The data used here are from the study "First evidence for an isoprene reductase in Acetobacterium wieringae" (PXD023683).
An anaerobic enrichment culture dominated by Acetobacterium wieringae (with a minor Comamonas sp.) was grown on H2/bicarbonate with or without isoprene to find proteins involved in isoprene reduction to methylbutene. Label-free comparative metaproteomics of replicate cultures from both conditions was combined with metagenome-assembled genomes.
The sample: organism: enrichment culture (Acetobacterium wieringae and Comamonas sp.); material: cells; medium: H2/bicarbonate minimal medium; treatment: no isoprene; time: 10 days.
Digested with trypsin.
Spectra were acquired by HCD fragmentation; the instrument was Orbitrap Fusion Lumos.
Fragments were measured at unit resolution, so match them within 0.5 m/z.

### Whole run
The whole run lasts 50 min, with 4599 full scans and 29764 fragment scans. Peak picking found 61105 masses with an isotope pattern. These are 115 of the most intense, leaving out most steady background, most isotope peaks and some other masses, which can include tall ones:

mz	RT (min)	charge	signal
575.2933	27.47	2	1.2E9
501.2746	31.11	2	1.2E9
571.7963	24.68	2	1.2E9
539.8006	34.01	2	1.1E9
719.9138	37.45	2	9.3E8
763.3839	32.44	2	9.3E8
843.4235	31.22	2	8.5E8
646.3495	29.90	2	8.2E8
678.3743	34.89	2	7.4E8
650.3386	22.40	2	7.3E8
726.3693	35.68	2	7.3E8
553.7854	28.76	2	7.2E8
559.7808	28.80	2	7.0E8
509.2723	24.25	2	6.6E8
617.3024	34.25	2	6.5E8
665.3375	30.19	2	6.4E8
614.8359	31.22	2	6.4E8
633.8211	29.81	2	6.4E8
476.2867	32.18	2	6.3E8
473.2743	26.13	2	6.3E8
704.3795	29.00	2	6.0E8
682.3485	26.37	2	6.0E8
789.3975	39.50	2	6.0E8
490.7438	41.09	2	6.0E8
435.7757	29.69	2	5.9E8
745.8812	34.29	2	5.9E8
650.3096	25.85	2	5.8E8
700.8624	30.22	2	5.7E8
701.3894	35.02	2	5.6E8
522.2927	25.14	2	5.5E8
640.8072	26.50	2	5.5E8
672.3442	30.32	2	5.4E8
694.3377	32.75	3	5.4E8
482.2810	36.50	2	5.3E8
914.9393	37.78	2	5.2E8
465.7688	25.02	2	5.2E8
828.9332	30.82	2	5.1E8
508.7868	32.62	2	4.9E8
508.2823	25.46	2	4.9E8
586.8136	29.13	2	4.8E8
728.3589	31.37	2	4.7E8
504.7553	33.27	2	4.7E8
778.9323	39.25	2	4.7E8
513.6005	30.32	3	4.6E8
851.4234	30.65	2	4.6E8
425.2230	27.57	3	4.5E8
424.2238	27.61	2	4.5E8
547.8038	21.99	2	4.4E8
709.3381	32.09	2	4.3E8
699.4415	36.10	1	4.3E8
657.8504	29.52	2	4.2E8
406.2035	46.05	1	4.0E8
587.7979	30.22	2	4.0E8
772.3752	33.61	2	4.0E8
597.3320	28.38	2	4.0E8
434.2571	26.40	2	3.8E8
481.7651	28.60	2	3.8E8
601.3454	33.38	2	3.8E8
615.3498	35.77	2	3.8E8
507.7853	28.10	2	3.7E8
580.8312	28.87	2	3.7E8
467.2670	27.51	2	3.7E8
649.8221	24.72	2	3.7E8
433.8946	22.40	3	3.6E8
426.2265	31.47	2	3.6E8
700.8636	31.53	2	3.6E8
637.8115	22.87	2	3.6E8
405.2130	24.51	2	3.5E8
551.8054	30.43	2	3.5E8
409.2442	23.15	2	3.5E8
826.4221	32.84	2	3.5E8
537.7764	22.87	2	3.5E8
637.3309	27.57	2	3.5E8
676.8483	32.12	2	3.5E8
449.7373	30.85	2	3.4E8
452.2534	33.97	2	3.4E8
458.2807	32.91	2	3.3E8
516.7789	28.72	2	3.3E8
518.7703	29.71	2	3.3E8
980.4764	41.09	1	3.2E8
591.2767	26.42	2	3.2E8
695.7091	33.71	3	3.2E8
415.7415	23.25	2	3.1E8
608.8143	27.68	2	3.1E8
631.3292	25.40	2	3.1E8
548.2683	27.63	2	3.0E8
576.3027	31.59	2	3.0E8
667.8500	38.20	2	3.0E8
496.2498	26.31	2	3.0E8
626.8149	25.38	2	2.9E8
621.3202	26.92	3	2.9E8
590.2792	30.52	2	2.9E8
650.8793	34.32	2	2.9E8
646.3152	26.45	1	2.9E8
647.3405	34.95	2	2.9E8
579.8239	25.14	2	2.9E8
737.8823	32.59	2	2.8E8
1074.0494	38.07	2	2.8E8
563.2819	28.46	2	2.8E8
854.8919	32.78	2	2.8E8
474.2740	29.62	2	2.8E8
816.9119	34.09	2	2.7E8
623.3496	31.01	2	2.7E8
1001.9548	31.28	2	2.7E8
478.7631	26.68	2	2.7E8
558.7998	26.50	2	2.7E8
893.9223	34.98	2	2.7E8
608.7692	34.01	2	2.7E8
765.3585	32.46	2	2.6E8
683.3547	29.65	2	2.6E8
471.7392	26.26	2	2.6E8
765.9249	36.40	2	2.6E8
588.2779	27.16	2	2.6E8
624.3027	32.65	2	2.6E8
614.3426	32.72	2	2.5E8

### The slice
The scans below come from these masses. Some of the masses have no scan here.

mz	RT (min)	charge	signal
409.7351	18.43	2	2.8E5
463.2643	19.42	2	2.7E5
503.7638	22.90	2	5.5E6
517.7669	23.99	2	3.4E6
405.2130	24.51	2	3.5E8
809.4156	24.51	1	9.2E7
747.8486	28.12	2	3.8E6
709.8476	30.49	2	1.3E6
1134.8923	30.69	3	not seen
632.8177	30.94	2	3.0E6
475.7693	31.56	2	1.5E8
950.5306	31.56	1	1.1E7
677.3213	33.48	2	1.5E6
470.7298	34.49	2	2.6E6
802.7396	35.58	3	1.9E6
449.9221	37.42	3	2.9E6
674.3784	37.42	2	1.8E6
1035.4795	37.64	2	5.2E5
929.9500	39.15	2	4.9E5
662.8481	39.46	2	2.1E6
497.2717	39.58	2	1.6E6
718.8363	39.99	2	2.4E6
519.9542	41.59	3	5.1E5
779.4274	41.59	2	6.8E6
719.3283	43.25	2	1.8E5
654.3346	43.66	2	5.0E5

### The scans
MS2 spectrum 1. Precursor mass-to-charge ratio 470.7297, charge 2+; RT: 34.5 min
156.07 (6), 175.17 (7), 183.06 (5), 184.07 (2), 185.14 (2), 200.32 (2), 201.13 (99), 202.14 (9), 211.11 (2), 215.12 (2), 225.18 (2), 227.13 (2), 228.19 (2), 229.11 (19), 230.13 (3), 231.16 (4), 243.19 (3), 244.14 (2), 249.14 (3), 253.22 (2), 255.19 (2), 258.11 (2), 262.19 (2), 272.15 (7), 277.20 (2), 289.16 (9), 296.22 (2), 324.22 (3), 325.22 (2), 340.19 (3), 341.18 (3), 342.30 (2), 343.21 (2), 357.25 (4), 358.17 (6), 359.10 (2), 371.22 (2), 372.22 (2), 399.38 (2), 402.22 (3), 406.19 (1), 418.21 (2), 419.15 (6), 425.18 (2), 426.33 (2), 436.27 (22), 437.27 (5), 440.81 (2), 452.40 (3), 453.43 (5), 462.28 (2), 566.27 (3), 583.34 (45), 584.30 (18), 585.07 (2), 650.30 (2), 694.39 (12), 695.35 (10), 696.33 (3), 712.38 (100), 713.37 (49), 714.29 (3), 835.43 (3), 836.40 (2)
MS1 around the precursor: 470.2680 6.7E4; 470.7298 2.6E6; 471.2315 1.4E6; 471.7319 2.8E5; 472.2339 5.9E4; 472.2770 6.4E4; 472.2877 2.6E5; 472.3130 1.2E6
Top hit: DIEFFNR, 85%; alternatively another sequence or form, 15%
Ions assigned: y1 = 175.17, a2 = 201.13, b2-H2O = 211.11, b2 = 229.11, y2-NH3 = 272.15, y2 = 289.16, b3-H2O = 340.19, b3 = 358.17, b3 iso1 = 359.10, y3-H2O = 418.21, y3-NH3 = 419.15, y3 = 436.27, y3 iso1 = 437.27, y4-NH3 = 566.27, y4 = 583.34, y4 iso1 = 584.30, y5-H2O = 694.39, y5 = 712.38, y5 iso1 = 713.37

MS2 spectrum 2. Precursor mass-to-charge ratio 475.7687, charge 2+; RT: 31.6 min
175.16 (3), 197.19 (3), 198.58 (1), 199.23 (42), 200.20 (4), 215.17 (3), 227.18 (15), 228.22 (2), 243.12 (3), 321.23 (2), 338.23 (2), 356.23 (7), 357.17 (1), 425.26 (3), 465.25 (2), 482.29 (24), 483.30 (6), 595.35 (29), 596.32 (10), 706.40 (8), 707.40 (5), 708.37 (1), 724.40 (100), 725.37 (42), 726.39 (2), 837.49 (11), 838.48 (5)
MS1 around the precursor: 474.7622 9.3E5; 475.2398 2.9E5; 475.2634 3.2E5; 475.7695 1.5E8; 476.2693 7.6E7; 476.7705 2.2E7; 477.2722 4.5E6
Top hit: LIEIGSYR, 99%
Ions assigned: y1 = 175.16, a2 = 199.23, b2 = 227.18, y2-NH3 = 321.23, b3 = 356.23, b3 iso1 = 357.17, y3 = 425.26, y4-NH3 = 465.25, y4 = 482.29, y4 iso1 = 483.30, y5 = 595.35, y5 iso1 = 596.32, y6-H2O = 706.40, y6 = 724.40, y6 iso1 = 725.37, y7 = 837.49, y7 iso1 = 838.48

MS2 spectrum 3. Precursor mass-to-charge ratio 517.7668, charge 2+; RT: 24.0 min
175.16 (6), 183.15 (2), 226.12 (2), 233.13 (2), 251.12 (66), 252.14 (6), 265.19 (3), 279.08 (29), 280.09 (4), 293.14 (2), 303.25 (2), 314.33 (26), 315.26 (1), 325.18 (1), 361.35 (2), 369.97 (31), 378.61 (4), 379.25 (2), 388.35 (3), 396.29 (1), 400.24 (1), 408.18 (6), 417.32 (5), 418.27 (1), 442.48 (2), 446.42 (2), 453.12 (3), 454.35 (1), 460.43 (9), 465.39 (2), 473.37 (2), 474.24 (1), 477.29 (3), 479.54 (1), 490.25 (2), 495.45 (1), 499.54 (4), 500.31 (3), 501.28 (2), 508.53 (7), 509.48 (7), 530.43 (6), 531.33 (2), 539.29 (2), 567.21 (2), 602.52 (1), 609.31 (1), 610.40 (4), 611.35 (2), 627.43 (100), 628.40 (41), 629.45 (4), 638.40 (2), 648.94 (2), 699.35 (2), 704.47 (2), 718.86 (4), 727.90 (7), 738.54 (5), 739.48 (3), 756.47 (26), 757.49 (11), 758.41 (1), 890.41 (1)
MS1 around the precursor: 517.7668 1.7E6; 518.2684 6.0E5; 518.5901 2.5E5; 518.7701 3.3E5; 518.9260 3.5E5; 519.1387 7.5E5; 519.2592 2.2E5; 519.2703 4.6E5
Top hit: DYEPLNKR, 99%
Ions assigned: y1 = 175.16, a2 = 251.12, b2 = 279.08, y5²⁺ = 314.33, y6-H2O²⁺ = 369.97, b3 = 408.18, y3 = 417.32, y3 iso1 = 418.27, y7²⁺ = 460.43, a4 = 477.29, y4 = 530.43, y4 iso1 = 531.33, y5-NH3 = 610.40, y5-NH3 iso1 = 611.35, y5 = 627.43, y5 iso1 = 628.40, y6-H2O = 738.54, y6 = 756.47, y6 iso1 = 757.49

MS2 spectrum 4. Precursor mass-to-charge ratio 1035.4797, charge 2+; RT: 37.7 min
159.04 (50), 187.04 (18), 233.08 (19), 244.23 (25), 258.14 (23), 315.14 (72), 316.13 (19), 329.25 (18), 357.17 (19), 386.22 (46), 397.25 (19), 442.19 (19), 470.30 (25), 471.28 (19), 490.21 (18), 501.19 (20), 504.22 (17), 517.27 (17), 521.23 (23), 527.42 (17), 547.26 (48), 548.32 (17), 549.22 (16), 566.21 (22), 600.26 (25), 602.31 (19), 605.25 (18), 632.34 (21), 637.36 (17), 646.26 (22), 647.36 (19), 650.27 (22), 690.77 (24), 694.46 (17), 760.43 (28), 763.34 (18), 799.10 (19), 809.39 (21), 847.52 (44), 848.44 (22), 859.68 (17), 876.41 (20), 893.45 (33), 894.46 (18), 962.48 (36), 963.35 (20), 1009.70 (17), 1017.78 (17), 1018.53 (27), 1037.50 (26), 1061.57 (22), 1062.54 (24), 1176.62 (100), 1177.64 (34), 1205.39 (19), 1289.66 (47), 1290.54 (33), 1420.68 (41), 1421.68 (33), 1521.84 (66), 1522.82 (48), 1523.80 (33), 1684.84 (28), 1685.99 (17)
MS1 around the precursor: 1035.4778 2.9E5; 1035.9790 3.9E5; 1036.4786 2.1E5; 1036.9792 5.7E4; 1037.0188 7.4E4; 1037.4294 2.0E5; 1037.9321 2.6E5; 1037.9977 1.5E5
Top hit: GAWAYTMIDVDSNVGEDVK, 99%
Ions assigned: imm(W) = 159.04, b3 = 315.14, b4 = 386.22, y4 = 490.21, a5 = 521.23, y5 = 547.26, y5 iso1 = 548.32, b6-H2O = 632.34, y6 = 646.26, b6 = 650.27, y7 = 760.43, b7-H2O = 763.34, y8 = 847.52, y8 iso1 = 848.44, b8-H2O = 876.41, b8 = 894.46, y9 = 962.48, y9 iso1 = 963.35, y10 = 1061.57, y11 = 1176.62, y11 iso1 = 1177.64, y12 = 1289.66, y12 iso1 = 1290.54, y13 = 1420.68, y13 iso1 = 1421.68, y14 = 1521.84, y14 iso1 = 1522.82, y15 = 1684.84, y15 iso1 = 1685.99

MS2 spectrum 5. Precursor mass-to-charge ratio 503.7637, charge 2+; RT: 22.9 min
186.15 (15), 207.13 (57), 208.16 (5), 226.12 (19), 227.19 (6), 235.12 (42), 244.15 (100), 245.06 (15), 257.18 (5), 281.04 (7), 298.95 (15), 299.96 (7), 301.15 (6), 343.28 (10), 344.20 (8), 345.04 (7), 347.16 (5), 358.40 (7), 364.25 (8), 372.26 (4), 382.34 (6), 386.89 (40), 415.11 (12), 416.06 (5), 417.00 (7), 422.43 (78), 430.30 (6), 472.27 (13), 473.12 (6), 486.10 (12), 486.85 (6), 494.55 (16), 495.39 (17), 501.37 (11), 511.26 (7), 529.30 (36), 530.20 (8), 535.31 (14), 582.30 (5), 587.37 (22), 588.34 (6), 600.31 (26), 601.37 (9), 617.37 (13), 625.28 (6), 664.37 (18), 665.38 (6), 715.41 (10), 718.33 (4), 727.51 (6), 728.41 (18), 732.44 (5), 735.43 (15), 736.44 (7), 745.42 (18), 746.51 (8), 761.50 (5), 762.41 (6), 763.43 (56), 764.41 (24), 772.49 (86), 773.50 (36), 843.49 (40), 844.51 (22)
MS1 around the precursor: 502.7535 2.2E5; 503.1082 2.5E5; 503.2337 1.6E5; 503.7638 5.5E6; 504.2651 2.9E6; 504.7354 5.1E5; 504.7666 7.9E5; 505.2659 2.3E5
Top hit: YAGKDEVPK, 99%
Ions assigned: a2 = 207.13, y2-H2O = 226.12, b2 = 235.12, y2 = 244.15, y3 = 343.28, y6²⁺ = 358.40, y7²⁺ = 386.89, y8²⁺ = 422.43, y4 = 472.27, b5 = 535.31, y5 = 587.37, y5 iso1 = 588.34, b6 = 664.37, b6 iso1 = 665.38, y6 = 715.41, a7 = 735.43, b7-H2O = 745.42, b7 = 763.43, b7 iso1 = 764.41, y7 = 772.49, y7 iso1 = 773.50, y8 = 843.49, y8 iso1 = 844.51

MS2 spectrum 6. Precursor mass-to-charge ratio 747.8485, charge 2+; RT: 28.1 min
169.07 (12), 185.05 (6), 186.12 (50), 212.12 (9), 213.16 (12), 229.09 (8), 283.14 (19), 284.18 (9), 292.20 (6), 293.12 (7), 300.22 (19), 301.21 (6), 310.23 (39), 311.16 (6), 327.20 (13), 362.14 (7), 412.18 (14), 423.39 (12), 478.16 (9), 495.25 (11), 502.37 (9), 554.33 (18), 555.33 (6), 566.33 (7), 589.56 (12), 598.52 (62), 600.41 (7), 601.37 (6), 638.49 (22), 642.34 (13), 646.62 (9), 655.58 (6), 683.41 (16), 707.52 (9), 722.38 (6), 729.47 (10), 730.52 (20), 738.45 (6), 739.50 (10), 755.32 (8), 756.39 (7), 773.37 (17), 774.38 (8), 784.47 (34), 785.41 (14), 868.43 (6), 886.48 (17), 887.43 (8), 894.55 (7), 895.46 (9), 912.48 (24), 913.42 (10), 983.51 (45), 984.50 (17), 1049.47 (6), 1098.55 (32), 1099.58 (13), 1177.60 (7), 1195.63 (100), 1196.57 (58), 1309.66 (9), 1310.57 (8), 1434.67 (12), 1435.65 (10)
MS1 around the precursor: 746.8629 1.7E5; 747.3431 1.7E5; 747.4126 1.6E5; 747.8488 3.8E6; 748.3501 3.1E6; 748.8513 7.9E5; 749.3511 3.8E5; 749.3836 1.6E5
Top hit: ANNPDAQTEMIYK, 99%
Ions assigned: b2-NH3 = 169.07, b2 = 186.12, b3-NH3 = 283.14, y2-H2O = 292.20, y2-NH3 = 293.12, b3 = 300.22, y2 = 310.23, y3 = 423.39, b5-NH3 = 495.25, y4 = 554.33, b6-NH3 = 566.33, y10-H2O²⁺ = 589.56, y10²⁺ = 598.52, y11²⁺ = 655.58, y5 = 683.41, y6 = 784.47, y6 iso1 = 785.41, y7-H2O = 894.55, y7-NH3 = 895.46, y7 = 912.48, y7 iso1 = 913.42, y8 = 983.51, y8 iso1 = 984.50, y9 = 1098.55, y9 iso1 = 1099.58, y10-H2O = 1177.60, y10 = 1195.63, y10 iso1 = 1196.57, y11 = 1309.66, y11 iso1 = 1310.57

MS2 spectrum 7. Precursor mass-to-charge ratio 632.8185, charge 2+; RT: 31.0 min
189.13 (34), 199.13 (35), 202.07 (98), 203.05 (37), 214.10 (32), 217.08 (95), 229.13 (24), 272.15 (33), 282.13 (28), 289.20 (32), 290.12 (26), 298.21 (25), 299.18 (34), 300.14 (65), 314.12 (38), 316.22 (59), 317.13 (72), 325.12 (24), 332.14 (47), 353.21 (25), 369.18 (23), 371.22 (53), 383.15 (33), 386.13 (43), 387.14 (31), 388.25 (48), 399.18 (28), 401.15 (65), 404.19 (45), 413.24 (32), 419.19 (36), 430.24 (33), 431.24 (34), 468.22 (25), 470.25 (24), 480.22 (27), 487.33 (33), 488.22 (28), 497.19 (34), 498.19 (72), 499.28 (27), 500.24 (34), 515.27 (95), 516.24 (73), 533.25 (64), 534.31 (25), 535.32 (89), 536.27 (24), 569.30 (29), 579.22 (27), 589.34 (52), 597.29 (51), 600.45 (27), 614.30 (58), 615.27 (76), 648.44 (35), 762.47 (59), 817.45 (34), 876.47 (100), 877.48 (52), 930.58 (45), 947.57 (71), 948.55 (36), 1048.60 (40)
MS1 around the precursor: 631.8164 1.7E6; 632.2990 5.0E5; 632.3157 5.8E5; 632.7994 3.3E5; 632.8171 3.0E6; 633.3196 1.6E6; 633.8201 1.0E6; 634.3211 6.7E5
Top hit: DTTANNLFVNR, 99%
Ions assigned: a2 = 189.13, b2-H2O = 199.13, b2 = 217.08, y2 = 289.20, b3-H2O = 300.14, y3 = 388.25, y4 = 535.32, y4 iso1 = 536.27, y5 = 648.44, y6 = 762.47, y7 = 876.47, y8 = 947.57, y8 iso1 = 948.55, y9 = 1048.60

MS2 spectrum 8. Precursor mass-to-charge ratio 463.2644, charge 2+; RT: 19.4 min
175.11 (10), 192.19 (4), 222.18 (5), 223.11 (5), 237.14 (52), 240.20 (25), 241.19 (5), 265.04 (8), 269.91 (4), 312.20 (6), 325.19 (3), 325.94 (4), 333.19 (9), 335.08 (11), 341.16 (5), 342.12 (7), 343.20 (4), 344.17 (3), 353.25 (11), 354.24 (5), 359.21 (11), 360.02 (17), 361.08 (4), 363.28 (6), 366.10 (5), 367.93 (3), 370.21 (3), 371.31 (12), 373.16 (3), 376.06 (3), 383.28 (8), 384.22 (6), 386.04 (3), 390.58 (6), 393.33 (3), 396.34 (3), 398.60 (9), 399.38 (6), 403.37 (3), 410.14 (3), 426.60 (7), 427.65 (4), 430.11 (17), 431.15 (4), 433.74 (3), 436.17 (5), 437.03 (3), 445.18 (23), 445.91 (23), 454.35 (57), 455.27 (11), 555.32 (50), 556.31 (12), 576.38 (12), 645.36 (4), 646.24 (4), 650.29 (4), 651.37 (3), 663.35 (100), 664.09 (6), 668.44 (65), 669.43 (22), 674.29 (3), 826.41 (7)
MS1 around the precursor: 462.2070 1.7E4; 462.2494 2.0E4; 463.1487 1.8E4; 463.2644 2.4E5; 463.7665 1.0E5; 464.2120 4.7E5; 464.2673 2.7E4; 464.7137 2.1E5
Top hit: EKLTAAHR, 99%
Ions assigned: y1 = 175.11, b4²⁺ = 237.14, b2-H2O = 240.20, y2 = 312.20, y6²⁺ = 335.08, b3-H2O = 353.25, b3 = 371.31, y3 = 383.28, y5 = 555.32, y5 iso1 = 556.31, y6 = 668.44, y6 iso1 = 669.43

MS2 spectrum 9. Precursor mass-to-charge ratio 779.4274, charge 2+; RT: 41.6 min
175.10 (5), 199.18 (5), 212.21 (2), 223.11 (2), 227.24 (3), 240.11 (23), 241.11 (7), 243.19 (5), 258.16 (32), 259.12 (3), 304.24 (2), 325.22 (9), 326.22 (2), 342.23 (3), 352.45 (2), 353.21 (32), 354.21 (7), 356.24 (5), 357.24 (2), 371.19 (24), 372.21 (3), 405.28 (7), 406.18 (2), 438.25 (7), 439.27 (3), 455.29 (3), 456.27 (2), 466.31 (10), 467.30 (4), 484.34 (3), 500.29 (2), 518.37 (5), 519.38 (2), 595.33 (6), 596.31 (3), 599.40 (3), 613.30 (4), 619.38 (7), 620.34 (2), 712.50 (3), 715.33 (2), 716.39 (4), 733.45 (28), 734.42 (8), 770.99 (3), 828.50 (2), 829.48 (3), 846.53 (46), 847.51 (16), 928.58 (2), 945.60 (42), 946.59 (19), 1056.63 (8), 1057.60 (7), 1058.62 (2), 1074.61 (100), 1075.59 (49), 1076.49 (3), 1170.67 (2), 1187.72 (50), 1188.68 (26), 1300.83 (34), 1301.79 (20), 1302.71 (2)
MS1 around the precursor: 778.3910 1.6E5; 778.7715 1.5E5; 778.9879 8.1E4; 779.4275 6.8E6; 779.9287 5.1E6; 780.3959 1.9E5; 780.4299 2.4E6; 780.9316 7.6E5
Top hit: EQLIEVLNTLTER, 99%
Ions assigned: y1 = 175.10, b2-H2O = 240.11, b2 = 258.16, y2 = 304.24, b3-H2O = 353.21, b3 = 371.19, b3 iso1 = 372.21, y3 = 405.28, y3 iso1 = 406.18, b4-H2O = 466.31, b4 = 484.34, y4-H2O = 500.29, y4 = 518.37, y4 iso1 = 519.38, b5-H2O = 595.33, b5 = 613.30, y5 = 619.38, y5 iso1 = 620.34, b6 = 712.50, y6-H2O = 715.33, y6-NH3 = 716.39, y6 = 733.45, y6 iso1 = 734.42, y7-H2O = 828.50, y7-NH3 = 829.48, y7 = 846.53, y7 iso1 = 847.51, y8-NH3 = 928.58, y8 = 945.60, y8 iso1 = 946.59, y9-H2O = 1056.63, y9 = 1074.61, y9 iso1 = 1075.59, y10-NH3 = 1170.67, y10 = 1187.72, y10 iso1 = 1188.68, y11 = 1300.83, y11 iso1 = 1301.79

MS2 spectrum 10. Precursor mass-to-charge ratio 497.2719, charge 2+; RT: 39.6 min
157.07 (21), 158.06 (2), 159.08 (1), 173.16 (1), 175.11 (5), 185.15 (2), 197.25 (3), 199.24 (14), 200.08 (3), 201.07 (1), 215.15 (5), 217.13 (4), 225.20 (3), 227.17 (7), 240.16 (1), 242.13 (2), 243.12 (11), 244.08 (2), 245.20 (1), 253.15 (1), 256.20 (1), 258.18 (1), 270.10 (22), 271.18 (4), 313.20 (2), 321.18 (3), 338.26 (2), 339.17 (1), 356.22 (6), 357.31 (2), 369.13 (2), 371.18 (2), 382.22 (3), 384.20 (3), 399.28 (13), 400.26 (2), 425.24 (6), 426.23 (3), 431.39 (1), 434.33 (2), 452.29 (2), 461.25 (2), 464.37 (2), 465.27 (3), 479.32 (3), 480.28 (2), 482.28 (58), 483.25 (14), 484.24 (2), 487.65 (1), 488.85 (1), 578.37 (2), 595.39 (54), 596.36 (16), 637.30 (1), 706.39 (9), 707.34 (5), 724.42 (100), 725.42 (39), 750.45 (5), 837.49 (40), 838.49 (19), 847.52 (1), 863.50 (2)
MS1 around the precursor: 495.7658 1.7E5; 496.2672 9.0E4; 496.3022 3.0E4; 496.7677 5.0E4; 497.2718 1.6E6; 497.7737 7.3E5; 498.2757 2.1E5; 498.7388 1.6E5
Relative to scan 2, the neutral mass is about 43.01 Da heavier. Shared peaks include scan 2's y1, y3, y4, y5, y6 and y7. Moved by the same mass: scan 2's b2 to 270.10, b3 to 399.28.
Top hit: [+43.0058]-LIEIGSYR, 85%; alternatively another sequence or form, 15%
Ions assigned: b1 = 157.07, y1 = 175.11, b2 = 270.10, y2-NH3 = 321.18, y2 = 338.26, b3-NH3 = 382.22, b3 = 399.28, b3 iso1 = 400.26, y3 = 425.24, y4-H2O = 464.37, y4-NH3 = 465.27, y4 = 482.28, y4 iso1 = 483.25, y5 = 595.39, y5 iso1 = 596.36, y6-H2O = 706.39, y6 = 724.42, y6 iso1 = 725.42, y7 = 837.49, y7 iso1 = 838.49

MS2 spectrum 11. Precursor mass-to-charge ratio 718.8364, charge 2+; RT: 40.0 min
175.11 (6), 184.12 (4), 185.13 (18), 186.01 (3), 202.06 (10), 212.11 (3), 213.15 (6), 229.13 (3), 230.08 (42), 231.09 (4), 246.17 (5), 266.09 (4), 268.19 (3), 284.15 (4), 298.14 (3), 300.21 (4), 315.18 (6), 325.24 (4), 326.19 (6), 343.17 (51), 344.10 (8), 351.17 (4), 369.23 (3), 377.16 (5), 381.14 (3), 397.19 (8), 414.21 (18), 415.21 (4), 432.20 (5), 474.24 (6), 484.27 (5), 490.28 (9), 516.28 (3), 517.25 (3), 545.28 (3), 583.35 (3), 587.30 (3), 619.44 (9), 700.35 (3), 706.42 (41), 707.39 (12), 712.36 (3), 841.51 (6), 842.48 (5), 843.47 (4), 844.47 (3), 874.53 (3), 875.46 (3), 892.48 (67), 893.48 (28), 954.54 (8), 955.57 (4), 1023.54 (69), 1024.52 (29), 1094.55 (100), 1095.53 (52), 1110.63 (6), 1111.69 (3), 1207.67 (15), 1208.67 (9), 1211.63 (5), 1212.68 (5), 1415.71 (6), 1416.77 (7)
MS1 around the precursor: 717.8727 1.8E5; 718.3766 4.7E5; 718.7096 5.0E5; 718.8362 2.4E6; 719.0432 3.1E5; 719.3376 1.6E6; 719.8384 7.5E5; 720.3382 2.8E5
Top hit: NDIAMWSELMAR, 99%
Ions assigned: y1 = 175.11, a2 = 202.06, b2-H2O = 212.11, b2-NH3 = 213.15, y2-NH3 = 229.13, b2 = 230.08, y2 = 246.17, a3 = 315.18, b3-H2O = 325.24, b3-NH3 = 326.19, b3 = 343.17, y3 = 377.16, b4-NH3 = 397.19, b4 = 414.21, b4 iso1 = 415.21, y4 = 490.28, b5 = 545.28, y5 = 619.44, y6 = 706.42, y6 iso1 = 707.39, y7-H2O = 874.53, y7 = 892.48, y7 iso1 = 893.48, y8 = 1023.54, y8 iso1 = 1024.52, y9 = 1094.55, y9 iso1 = 1095.53, y10 = 1207.67, y10 iso1 = 1208.67

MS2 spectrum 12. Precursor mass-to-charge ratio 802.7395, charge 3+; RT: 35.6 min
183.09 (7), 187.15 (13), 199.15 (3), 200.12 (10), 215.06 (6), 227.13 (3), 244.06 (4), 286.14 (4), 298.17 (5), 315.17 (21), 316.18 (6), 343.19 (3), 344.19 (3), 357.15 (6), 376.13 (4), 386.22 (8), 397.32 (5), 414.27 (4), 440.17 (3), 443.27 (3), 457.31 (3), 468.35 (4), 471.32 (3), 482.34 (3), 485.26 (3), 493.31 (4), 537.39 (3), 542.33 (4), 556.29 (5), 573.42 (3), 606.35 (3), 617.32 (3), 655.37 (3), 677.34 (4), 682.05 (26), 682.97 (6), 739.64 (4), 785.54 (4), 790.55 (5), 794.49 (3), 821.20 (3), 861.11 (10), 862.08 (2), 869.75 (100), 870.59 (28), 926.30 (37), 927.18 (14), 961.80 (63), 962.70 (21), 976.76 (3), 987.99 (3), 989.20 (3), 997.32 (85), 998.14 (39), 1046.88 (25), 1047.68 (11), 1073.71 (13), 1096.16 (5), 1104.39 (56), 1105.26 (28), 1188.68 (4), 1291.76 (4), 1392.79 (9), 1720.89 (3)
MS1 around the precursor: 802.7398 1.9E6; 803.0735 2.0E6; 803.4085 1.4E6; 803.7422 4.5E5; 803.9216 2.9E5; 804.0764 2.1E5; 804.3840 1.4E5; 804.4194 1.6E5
Top hit: AQDVAALPYDVYNREEAAIAAR, 99%
Ions assigned: b2-NH3 = 183.09, b2 = 200.12, b3-NH3 = 298.17, b3 = 315.17, a4 = 386.22, b4 = 414.27, b5-NH3 = 468.35, b5 = 485.26, b6 = 556.29, y12²⁺ = 682.05, y13²⁺ = 739.64, y14²⁺ = 821.20, y15²⁺ = 869.75, y16²⁺ = 926.30, y17²⁺ = 961.80, y18-H2O²⁺ = 987.99, y18²⁺ = 997.32, y19²⁺ = 1046.88, y20²⁺ = 1104.39, y15-NH3 = 1720.89

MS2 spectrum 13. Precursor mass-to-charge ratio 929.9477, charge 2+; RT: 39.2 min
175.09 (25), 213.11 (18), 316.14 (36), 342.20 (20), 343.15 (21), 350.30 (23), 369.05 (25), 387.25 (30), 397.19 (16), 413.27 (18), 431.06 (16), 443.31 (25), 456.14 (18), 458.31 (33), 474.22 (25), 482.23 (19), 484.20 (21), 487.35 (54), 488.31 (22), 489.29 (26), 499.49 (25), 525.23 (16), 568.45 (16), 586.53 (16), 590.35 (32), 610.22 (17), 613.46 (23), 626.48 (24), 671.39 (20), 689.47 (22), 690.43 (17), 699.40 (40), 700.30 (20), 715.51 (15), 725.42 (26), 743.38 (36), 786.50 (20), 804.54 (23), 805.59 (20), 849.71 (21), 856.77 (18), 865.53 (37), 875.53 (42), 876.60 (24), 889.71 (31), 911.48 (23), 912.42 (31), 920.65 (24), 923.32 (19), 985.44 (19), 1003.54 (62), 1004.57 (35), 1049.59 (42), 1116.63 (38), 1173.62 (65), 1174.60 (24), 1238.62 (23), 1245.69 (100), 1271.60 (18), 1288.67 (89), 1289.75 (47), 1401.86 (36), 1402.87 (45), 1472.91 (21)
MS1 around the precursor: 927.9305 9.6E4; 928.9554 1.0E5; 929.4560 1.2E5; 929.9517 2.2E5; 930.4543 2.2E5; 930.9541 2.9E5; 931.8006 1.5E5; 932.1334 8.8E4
Top hit: DAEAALDGLQADVTQWR, 99%
Ions assigned: y1 = 175.09, b3 = 316.14, y2-H2O = 343.15, b4 = 387.25, b5 = 458.31, y3 = 489.29, y4 = 590.35, y5-H2O = 671.39, y5 = 689.47, b8-H2O = 725.42, b8 = 743.38, y6-H2O = 786.50, y6 = 804.54, y7 = 875.53, y7 iso1 = 876.60, y8 = 1003.54, y8 iso1 = 1004.57, y9 = 1116.63, y10 = 1173.62, y10 iso1 = 1174.60, y11-NH3 = 1271.60, y11 = 1288.67, y11 iso1 = 1289.75, y12 = 1401.86, y13 = 1472.91

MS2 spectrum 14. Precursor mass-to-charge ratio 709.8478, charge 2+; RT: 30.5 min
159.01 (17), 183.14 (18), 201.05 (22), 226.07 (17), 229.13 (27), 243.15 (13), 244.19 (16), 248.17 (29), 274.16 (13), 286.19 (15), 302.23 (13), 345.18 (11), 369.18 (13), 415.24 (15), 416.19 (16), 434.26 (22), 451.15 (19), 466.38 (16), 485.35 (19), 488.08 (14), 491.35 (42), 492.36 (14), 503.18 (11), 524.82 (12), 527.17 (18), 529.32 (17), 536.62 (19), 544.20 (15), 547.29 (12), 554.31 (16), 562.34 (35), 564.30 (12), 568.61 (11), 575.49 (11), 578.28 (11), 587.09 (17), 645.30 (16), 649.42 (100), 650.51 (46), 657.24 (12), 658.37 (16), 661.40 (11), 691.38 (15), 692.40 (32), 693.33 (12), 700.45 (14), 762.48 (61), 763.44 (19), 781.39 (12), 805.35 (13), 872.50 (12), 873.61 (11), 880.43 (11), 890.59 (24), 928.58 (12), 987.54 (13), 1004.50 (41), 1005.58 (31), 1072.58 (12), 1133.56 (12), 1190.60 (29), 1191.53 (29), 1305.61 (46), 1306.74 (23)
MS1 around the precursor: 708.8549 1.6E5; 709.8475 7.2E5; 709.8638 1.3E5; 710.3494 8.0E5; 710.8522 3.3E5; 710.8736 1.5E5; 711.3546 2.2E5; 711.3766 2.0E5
Top hit: IDGENQLSAGWTK, 99%
Ions assigned: imm(W) = 159.01, a2 = 201.05, b2 = 229.13, y2 = 248.17, b3 = 286.19, b4 = 415.24, y3 = 434.26, y4 = 491.35, y4 iso1 = 492.36, b5 = 529.32, y5 = 562.34, y6 = 649.42, y6 iso1 = 650.51, b6 = 657.24, y7 = 762.48, y7 iso1 = 763.44, y8-H2O = 872.50, y8 = 890.59, b9 = 928.58, y9-NH3 = 987.54, y9 = 1004.50, y9 iso1 = 1005.58, y10 = 1133.56, y11 = 1190.60, y12 = 1305.61, y12 iso1 = 1306.74

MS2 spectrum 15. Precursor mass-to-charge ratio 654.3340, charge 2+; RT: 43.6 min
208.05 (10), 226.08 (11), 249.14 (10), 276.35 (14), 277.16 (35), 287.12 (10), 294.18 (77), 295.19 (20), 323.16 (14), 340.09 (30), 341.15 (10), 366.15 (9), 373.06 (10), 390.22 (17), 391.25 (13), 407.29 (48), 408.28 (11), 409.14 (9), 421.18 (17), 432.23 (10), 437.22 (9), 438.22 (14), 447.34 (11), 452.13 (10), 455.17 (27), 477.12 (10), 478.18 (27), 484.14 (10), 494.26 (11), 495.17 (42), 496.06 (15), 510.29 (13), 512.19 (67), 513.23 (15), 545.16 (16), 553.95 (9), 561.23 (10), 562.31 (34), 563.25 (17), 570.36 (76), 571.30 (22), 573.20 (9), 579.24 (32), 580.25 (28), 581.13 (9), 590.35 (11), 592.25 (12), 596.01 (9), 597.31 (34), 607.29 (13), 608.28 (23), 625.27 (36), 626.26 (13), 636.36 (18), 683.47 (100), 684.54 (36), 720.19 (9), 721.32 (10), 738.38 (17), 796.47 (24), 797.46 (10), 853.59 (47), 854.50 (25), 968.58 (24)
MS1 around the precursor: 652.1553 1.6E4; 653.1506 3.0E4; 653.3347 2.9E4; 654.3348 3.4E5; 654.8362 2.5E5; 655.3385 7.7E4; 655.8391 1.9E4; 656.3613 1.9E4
Top hit: [-17.0265]-QNNDGILYLFK, 99%
Ions assigned: b2-H2O = 208.05, b2 = 226.08, y2 = 294.18, b3-NH3 = 323.16, b3 = 340.09, y3-NH3 = 390.22, y3 = 407.29, y3 iso1 = 408.28, b4-H2O = 437.22, b4-NH3 = 438.22, b4 = 455.17, b5-H2O = 494.26, b5-NH3 = 495.17, b5-NH3 iso1 = 496.06, b5 = 512.19, b5 iso1 = 513.23, y4 = 570.36, y4 iso1 = 571.30, b6-H2O = 607.29, b6-NH3 = 608.28, b6 = 625.27, b6 iso1 = 626.26, y5 = 683.47, y5 iso1 = 684.54, b7-NH3 = 721.32, b7 = 738.38, y6 = 796.47, y6 iso1 = 797.46, y7 = 853.59, y7 iso1 = 854.50, y8 = 968.58

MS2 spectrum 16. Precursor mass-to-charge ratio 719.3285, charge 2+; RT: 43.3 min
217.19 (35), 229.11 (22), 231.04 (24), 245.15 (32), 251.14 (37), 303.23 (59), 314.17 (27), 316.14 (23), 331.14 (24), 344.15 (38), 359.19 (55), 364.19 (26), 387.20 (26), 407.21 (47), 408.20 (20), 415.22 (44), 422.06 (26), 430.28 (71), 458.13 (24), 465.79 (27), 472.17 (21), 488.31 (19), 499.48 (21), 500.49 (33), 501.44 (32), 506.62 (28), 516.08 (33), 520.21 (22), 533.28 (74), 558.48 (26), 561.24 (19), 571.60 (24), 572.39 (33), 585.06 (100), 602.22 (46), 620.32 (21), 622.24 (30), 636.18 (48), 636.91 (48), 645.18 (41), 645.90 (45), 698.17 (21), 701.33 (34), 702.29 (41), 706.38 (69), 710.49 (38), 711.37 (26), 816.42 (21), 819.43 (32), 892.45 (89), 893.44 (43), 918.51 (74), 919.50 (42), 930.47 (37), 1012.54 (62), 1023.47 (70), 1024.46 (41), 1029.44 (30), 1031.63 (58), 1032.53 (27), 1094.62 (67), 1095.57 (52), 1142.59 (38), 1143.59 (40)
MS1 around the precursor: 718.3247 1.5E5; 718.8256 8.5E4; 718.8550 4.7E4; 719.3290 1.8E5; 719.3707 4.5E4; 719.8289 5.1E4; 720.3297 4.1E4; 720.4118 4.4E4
Relative to scan 11, the neutral mass is about 0.98 Da heavier. Shared peaks include scan 11's y6, y7, y8 and y9.
Top hit: N[+0.9840]DIAMWSELMAR, 95%
Ions assigned: y2-NH3 = 229.11, b2 = 231.04, a3 = 316.14, b3 = 344.15, y3-H2O = 359.19, a4 = 387.20, b4 = 415.22, y6 = 706.38, prec-H2O²⁺ = 710.49, b7 = 819.43, y7 = 892.45, y7 iso1 = 893.44, y8 = 1023.47, y8 iso1 = 1024.46, y9 = 1094.62, y9 iso1 = 1095.57

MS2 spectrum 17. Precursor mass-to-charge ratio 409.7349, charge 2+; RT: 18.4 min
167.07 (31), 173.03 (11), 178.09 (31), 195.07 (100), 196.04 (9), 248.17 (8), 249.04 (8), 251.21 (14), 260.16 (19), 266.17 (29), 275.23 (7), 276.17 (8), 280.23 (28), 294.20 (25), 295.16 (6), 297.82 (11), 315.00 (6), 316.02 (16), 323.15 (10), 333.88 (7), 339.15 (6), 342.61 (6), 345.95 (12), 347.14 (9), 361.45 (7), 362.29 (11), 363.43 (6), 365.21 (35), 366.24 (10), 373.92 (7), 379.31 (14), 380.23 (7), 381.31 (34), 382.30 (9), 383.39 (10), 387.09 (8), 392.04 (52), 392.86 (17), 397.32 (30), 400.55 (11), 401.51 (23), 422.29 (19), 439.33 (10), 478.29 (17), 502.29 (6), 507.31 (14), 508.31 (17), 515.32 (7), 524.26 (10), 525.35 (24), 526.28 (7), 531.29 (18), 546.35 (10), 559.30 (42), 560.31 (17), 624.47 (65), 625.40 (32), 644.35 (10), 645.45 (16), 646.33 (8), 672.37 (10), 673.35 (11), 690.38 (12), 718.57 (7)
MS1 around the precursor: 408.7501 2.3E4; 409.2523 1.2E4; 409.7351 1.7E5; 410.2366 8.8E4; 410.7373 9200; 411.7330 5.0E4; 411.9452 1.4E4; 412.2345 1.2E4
Top hit: GHVQHLK, 99%
Ions assigned: a2 = 167.07, b2 = 195.07, y2 = 260.16, a3 = 266.17, b3-H2O = 276.17, b3 = 294.20, y3-H2O = 379.31, y6²⁺ = 381.31, y3 = 397.32, b4 = 422.29, y4-NH3 = 508.31, y4 = 525.35, y4 iso1 = 526.28, b5 = 559.30, b5 iso1 = 560.31, y5 = 624.47, y5 iso1 = 625.40, b6 = 672.37

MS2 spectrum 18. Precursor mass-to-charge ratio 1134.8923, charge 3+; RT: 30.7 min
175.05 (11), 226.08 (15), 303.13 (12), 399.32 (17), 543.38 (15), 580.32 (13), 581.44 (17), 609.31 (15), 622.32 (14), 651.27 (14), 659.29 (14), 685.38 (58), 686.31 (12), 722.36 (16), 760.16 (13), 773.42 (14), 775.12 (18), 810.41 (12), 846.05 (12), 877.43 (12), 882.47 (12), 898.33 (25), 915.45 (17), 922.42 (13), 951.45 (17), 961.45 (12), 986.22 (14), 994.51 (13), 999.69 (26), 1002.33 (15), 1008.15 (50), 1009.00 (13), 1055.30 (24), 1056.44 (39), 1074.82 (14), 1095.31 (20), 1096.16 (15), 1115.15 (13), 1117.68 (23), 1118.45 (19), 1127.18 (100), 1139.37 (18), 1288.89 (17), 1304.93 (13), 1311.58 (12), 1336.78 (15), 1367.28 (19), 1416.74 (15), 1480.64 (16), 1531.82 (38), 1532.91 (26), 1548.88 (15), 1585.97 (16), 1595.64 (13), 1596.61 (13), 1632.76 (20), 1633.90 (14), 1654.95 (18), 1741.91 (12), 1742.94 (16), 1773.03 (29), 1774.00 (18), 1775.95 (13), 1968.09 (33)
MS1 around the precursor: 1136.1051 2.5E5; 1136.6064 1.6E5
Top hit: no reliable match

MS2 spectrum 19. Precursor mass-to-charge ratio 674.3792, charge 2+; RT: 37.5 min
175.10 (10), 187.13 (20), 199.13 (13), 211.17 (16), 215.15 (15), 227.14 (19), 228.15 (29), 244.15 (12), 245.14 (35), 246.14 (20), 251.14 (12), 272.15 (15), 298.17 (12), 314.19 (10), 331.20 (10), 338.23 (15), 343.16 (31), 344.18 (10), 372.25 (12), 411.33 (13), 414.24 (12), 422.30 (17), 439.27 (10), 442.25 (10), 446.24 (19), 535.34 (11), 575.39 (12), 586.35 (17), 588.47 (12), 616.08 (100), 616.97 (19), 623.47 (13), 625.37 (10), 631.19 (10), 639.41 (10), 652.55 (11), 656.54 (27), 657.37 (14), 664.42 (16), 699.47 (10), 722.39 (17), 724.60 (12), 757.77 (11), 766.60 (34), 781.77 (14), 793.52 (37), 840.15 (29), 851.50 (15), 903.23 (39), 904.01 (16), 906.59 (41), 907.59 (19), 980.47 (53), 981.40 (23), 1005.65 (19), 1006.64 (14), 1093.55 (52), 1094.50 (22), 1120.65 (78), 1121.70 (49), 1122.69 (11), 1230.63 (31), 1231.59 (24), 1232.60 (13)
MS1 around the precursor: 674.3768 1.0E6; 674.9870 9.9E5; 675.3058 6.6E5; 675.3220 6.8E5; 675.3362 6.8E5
Top hit: VQDVIEELFKK, 99%
Ions assigned: b2-NH3 = 211.17, b2 = 228.15, b3 = 343.16, a4 = 414.24, y3 = 422.30, b4 = 442.25, y4 = 535.34, y5 = 664.42, y6 = 793.52, y7 = 906.59, y7 iso1 = 907.59, y8 = 1005.65, y8 iso1 = 1006.64, y9 = 1120.65, y9 iso1 = 1121.70

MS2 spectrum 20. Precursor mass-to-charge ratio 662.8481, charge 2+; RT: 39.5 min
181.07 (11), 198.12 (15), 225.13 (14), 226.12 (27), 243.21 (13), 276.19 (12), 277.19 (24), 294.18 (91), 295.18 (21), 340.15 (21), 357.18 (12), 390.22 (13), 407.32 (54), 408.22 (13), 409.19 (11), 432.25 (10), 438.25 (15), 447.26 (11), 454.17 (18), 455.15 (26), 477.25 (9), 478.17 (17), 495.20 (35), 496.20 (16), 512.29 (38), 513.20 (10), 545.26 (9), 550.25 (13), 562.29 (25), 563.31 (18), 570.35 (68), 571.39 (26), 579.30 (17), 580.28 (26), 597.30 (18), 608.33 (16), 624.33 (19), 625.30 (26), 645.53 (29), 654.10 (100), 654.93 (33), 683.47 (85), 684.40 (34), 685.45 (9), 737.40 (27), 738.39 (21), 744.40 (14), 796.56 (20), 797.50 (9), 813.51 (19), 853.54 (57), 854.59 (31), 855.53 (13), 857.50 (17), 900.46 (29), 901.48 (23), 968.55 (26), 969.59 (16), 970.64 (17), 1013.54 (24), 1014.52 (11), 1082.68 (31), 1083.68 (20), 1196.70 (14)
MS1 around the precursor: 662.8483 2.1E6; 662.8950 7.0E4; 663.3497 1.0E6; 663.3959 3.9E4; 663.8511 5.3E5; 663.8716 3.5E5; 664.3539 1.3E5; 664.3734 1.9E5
Compared with scan 15, the neutral mass is about 17.03 Da heavier. Recurring here: scan 15's y2, y3, y4, y5, y6, y7 and y8. Moved by the same mass: scan 15's b2 to 243.21, b3 to 357.18.
Top hit: QNNDGILYLFK, 99%
Ions assigned: b2-H2O = 225.13, b2-NH3 = 226.12, b2 = 243.21, y2-H2O = 276.19, y2-NH3 = 277.19, y2 = 294.18, b3-NH3 = 340.15, b3 = 357.18, y3-NH3 = 390.22, y3 = 407.32, y3 iso1 = 408.22, b4-H2O = 454.17, b4-NH3 = 455.15, y4 = 570.35, y4 iso1 = 571.39, b6-H2O = 624.33, b6-NH3 = 625.30, prec-H2O²⁺ = 654.10, y5 = 683.47, y5 iso1 = 684.40, b7-H2O = 737.40, y6 = 796.56, y6 iso1 = 797.50, y7 = 853.54, y7 iso1 = 854.59, b8-H2O = 900.46, y8 = 968.55, y8 iso1 = 969.59, b9-H2O = 1013.54, y9 = 1082.68, y9 iso1 = 1083.68, y10 = 1196.70

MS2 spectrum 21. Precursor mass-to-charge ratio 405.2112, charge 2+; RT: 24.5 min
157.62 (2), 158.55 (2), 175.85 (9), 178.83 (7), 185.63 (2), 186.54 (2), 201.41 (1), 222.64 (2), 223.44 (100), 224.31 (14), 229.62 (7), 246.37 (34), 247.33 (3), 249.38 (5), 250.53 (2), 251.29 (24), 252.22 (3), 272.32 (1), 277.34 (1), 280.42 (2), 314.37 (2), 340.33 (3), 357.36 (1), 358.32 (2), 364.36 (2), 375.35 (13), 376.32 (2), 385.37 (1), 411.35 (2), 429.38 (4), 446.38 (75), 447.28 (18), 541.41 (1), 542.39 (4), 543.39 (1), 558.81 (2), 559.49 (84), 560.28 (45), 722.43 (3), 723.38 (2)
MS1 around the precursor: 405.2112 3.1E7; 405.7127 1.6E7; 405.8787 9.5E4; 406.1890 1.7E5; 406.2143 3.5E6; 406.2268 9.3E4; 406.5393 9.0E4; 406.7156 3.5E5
Top hit: SYIAEAR, 98%
Ions assigned: a2 or y4²⁺ = 223.44, y2 = 246.37, b2 = 251.29, y3-NH3 = 358.32, y3 = 375.35, y3 iso1 = 376.32, y4-NH3 = 429.38, y4 = 446.38, y4 iso1 = 447.28, y5-NH3 = 542.39, y5-NH3 iso1 = 543.39, y5 = 559.49, y6 = 722.43, y6 iso1 = 723.38

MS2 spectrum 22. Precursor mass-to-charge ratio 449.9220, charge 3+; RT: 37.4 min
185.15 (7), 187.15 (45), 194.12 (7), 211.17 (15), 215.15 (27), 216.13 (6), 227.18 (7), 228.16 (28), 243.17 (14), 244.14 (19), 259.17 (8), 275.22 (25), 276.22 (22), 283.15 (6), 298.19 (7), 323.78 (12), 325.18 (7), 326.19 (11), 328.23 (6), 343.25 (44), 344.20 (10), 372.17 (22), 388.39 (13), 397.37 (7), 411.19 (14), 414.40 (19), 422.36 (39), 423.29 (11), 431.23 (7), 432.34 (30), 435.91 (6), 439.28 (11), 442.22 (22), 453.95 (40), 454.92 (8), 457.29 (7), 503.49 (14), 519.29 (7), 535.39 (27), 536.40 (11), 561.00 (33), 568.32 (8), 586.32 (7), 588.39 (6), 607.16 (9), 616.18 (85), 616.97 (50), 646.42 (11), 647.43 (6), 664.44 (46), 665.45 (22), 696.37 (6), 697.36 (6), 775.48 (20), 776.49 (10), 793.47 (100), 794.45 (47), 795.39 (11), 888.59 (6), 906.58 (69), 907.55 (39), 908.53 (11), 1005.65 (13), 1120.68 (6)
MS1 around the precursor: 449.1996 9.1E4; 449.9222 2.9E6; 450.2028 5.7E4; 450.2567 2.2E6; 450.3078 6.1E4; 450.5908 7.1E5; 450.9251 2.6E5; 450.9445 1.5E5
The same neutral mass as scan 19, at another charge and at about the same time. The peaks in common include scan 19's b4, y3, y4, y5, y6, y7, y8 and y9.
Top hit: VQDVIEELFKK, 99%
Ions assigned: b2-NH3 = 211.17, b2 = 228.16, y2 = 275.22, y5-H2O²⁺ = 323.78, b3-H2O = 325.18, b3-NH3 = 326.19, y6-H2O²⁺ = 388.39, y6²⁺ = 397.37, y3 = 422.36, y3 iso1 = 423.29, b4 = 442.22, y7²⁺ = 453.95, y8²⁺ = 503.49, y4 = 535.39, y4 iso1 = 536.40, y9²⁺ = 561.00, y5-H2O = 646.42, y5 = 664.44, y5 iso1 = 665.45, y6-H2O = 775.48, y6-H2O iso1 = 776.49, y6 = 793.47, y6 iso1 = 794.45, y7-H2O = 888.59, y7 = 906.58, y7 iso1 = 907.55, y8 = 1005.65, y9 = 1120.68

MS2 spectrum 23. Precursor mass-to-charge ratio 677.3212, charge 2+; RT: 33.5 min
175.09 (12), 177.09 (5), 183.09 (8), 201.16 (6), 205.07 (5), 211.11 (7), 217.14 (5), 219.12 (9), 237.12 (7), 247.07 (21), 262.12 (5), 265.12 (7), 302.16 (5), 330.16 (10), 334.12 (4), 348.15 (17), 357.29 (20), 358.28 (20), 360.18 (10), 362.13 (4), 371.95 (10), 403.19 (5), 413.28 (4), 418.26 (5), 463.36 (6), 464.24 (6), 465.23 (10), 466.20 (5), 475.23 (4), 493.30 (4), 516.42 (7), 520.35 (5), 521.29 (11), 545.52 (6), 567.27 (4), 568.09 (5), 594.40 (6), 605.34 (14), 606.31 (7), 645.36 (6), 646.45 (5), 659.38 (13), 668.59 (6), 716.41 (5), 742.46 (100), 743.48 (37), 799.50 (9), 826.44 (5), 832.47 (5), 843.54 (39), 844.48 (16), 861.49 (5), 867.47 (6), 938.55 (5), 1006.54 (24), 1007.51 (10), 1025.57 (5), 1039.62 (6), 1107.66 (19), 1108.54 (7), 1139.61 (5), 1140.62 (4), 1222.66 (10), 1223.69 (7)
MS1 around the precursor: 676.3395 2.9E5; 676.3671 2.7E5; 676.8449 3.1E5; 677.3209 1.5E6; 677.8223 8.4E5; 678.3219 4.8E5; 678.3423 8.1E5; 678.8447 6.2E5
Top hit: MDTYTPELLDR, 99%
Ions assigned: y1 = 175.09, a2 = 219.12, b2 = 247.07, b3-H2O = 330.16, b3 = 348.15, y6²⁺ = 371.95, y3 = 403.19, b4-H2O = 493.30, y4 = 516.42, b5-H2O = 594.40, y5 = 645.36, y6 = 742.46, y6 iso1 = 743.48, y7-NH3 = 826.44, y7 = 843.54, y7 iso1 = 844.48, y8 = 1006.54, y8 iso1 = 1007.51, y9 = 1107.66, y9 iso1 = 1108.54, y10 = 1222.66, y10 iso1 = 1223.69

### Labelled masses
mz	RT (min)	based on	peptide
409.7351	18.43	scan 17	GHVQHLK
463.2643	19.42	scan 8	EKLTAAHR
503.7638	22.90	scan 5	YAGKDEVPK
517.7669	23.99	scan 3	DYEPLNKR
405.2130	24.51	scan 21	SYIAEAR
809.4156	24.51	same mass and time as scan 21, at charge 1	SYIAEAR
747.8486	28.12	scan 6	ANNPDAQTEMIYK
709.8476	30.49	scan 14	IDGENQLSAGWTK
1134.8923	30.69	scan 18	no label
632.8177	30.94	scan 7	DTTANNLFVNR
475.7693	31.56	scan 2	LIEIGSYR
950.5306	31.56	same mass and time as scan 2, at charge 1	LIEIGSYR
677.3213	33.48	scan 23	MDTYTPELLDR
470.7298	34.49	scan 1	DIEFFNR
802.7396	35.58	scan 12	AQDVAALPYDVYNREEAAIAAR
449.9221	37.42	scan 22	VQDVIEELFKK
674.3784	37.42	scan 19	VQDVIEELFKK
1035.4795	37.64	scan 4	GAWAYTMIDVDSNVGEDVK
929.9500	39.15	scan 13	DAEAALDGLQADVTQWR
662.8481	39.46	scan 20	QNNDGILYLFK
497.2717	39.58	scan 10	[+43.0058]-LIEIGSYR
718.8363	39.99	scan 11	NDIAMWSELMAR
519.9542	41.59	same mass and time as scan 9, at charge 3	EQLIEVLNTLTER
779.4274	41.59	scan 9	EQLIEVLNTLTER
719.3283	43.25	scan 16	N[+0.9840]DIAMWSELMAR
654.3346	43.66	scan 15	[-17.0265]-QNNDGILYLFK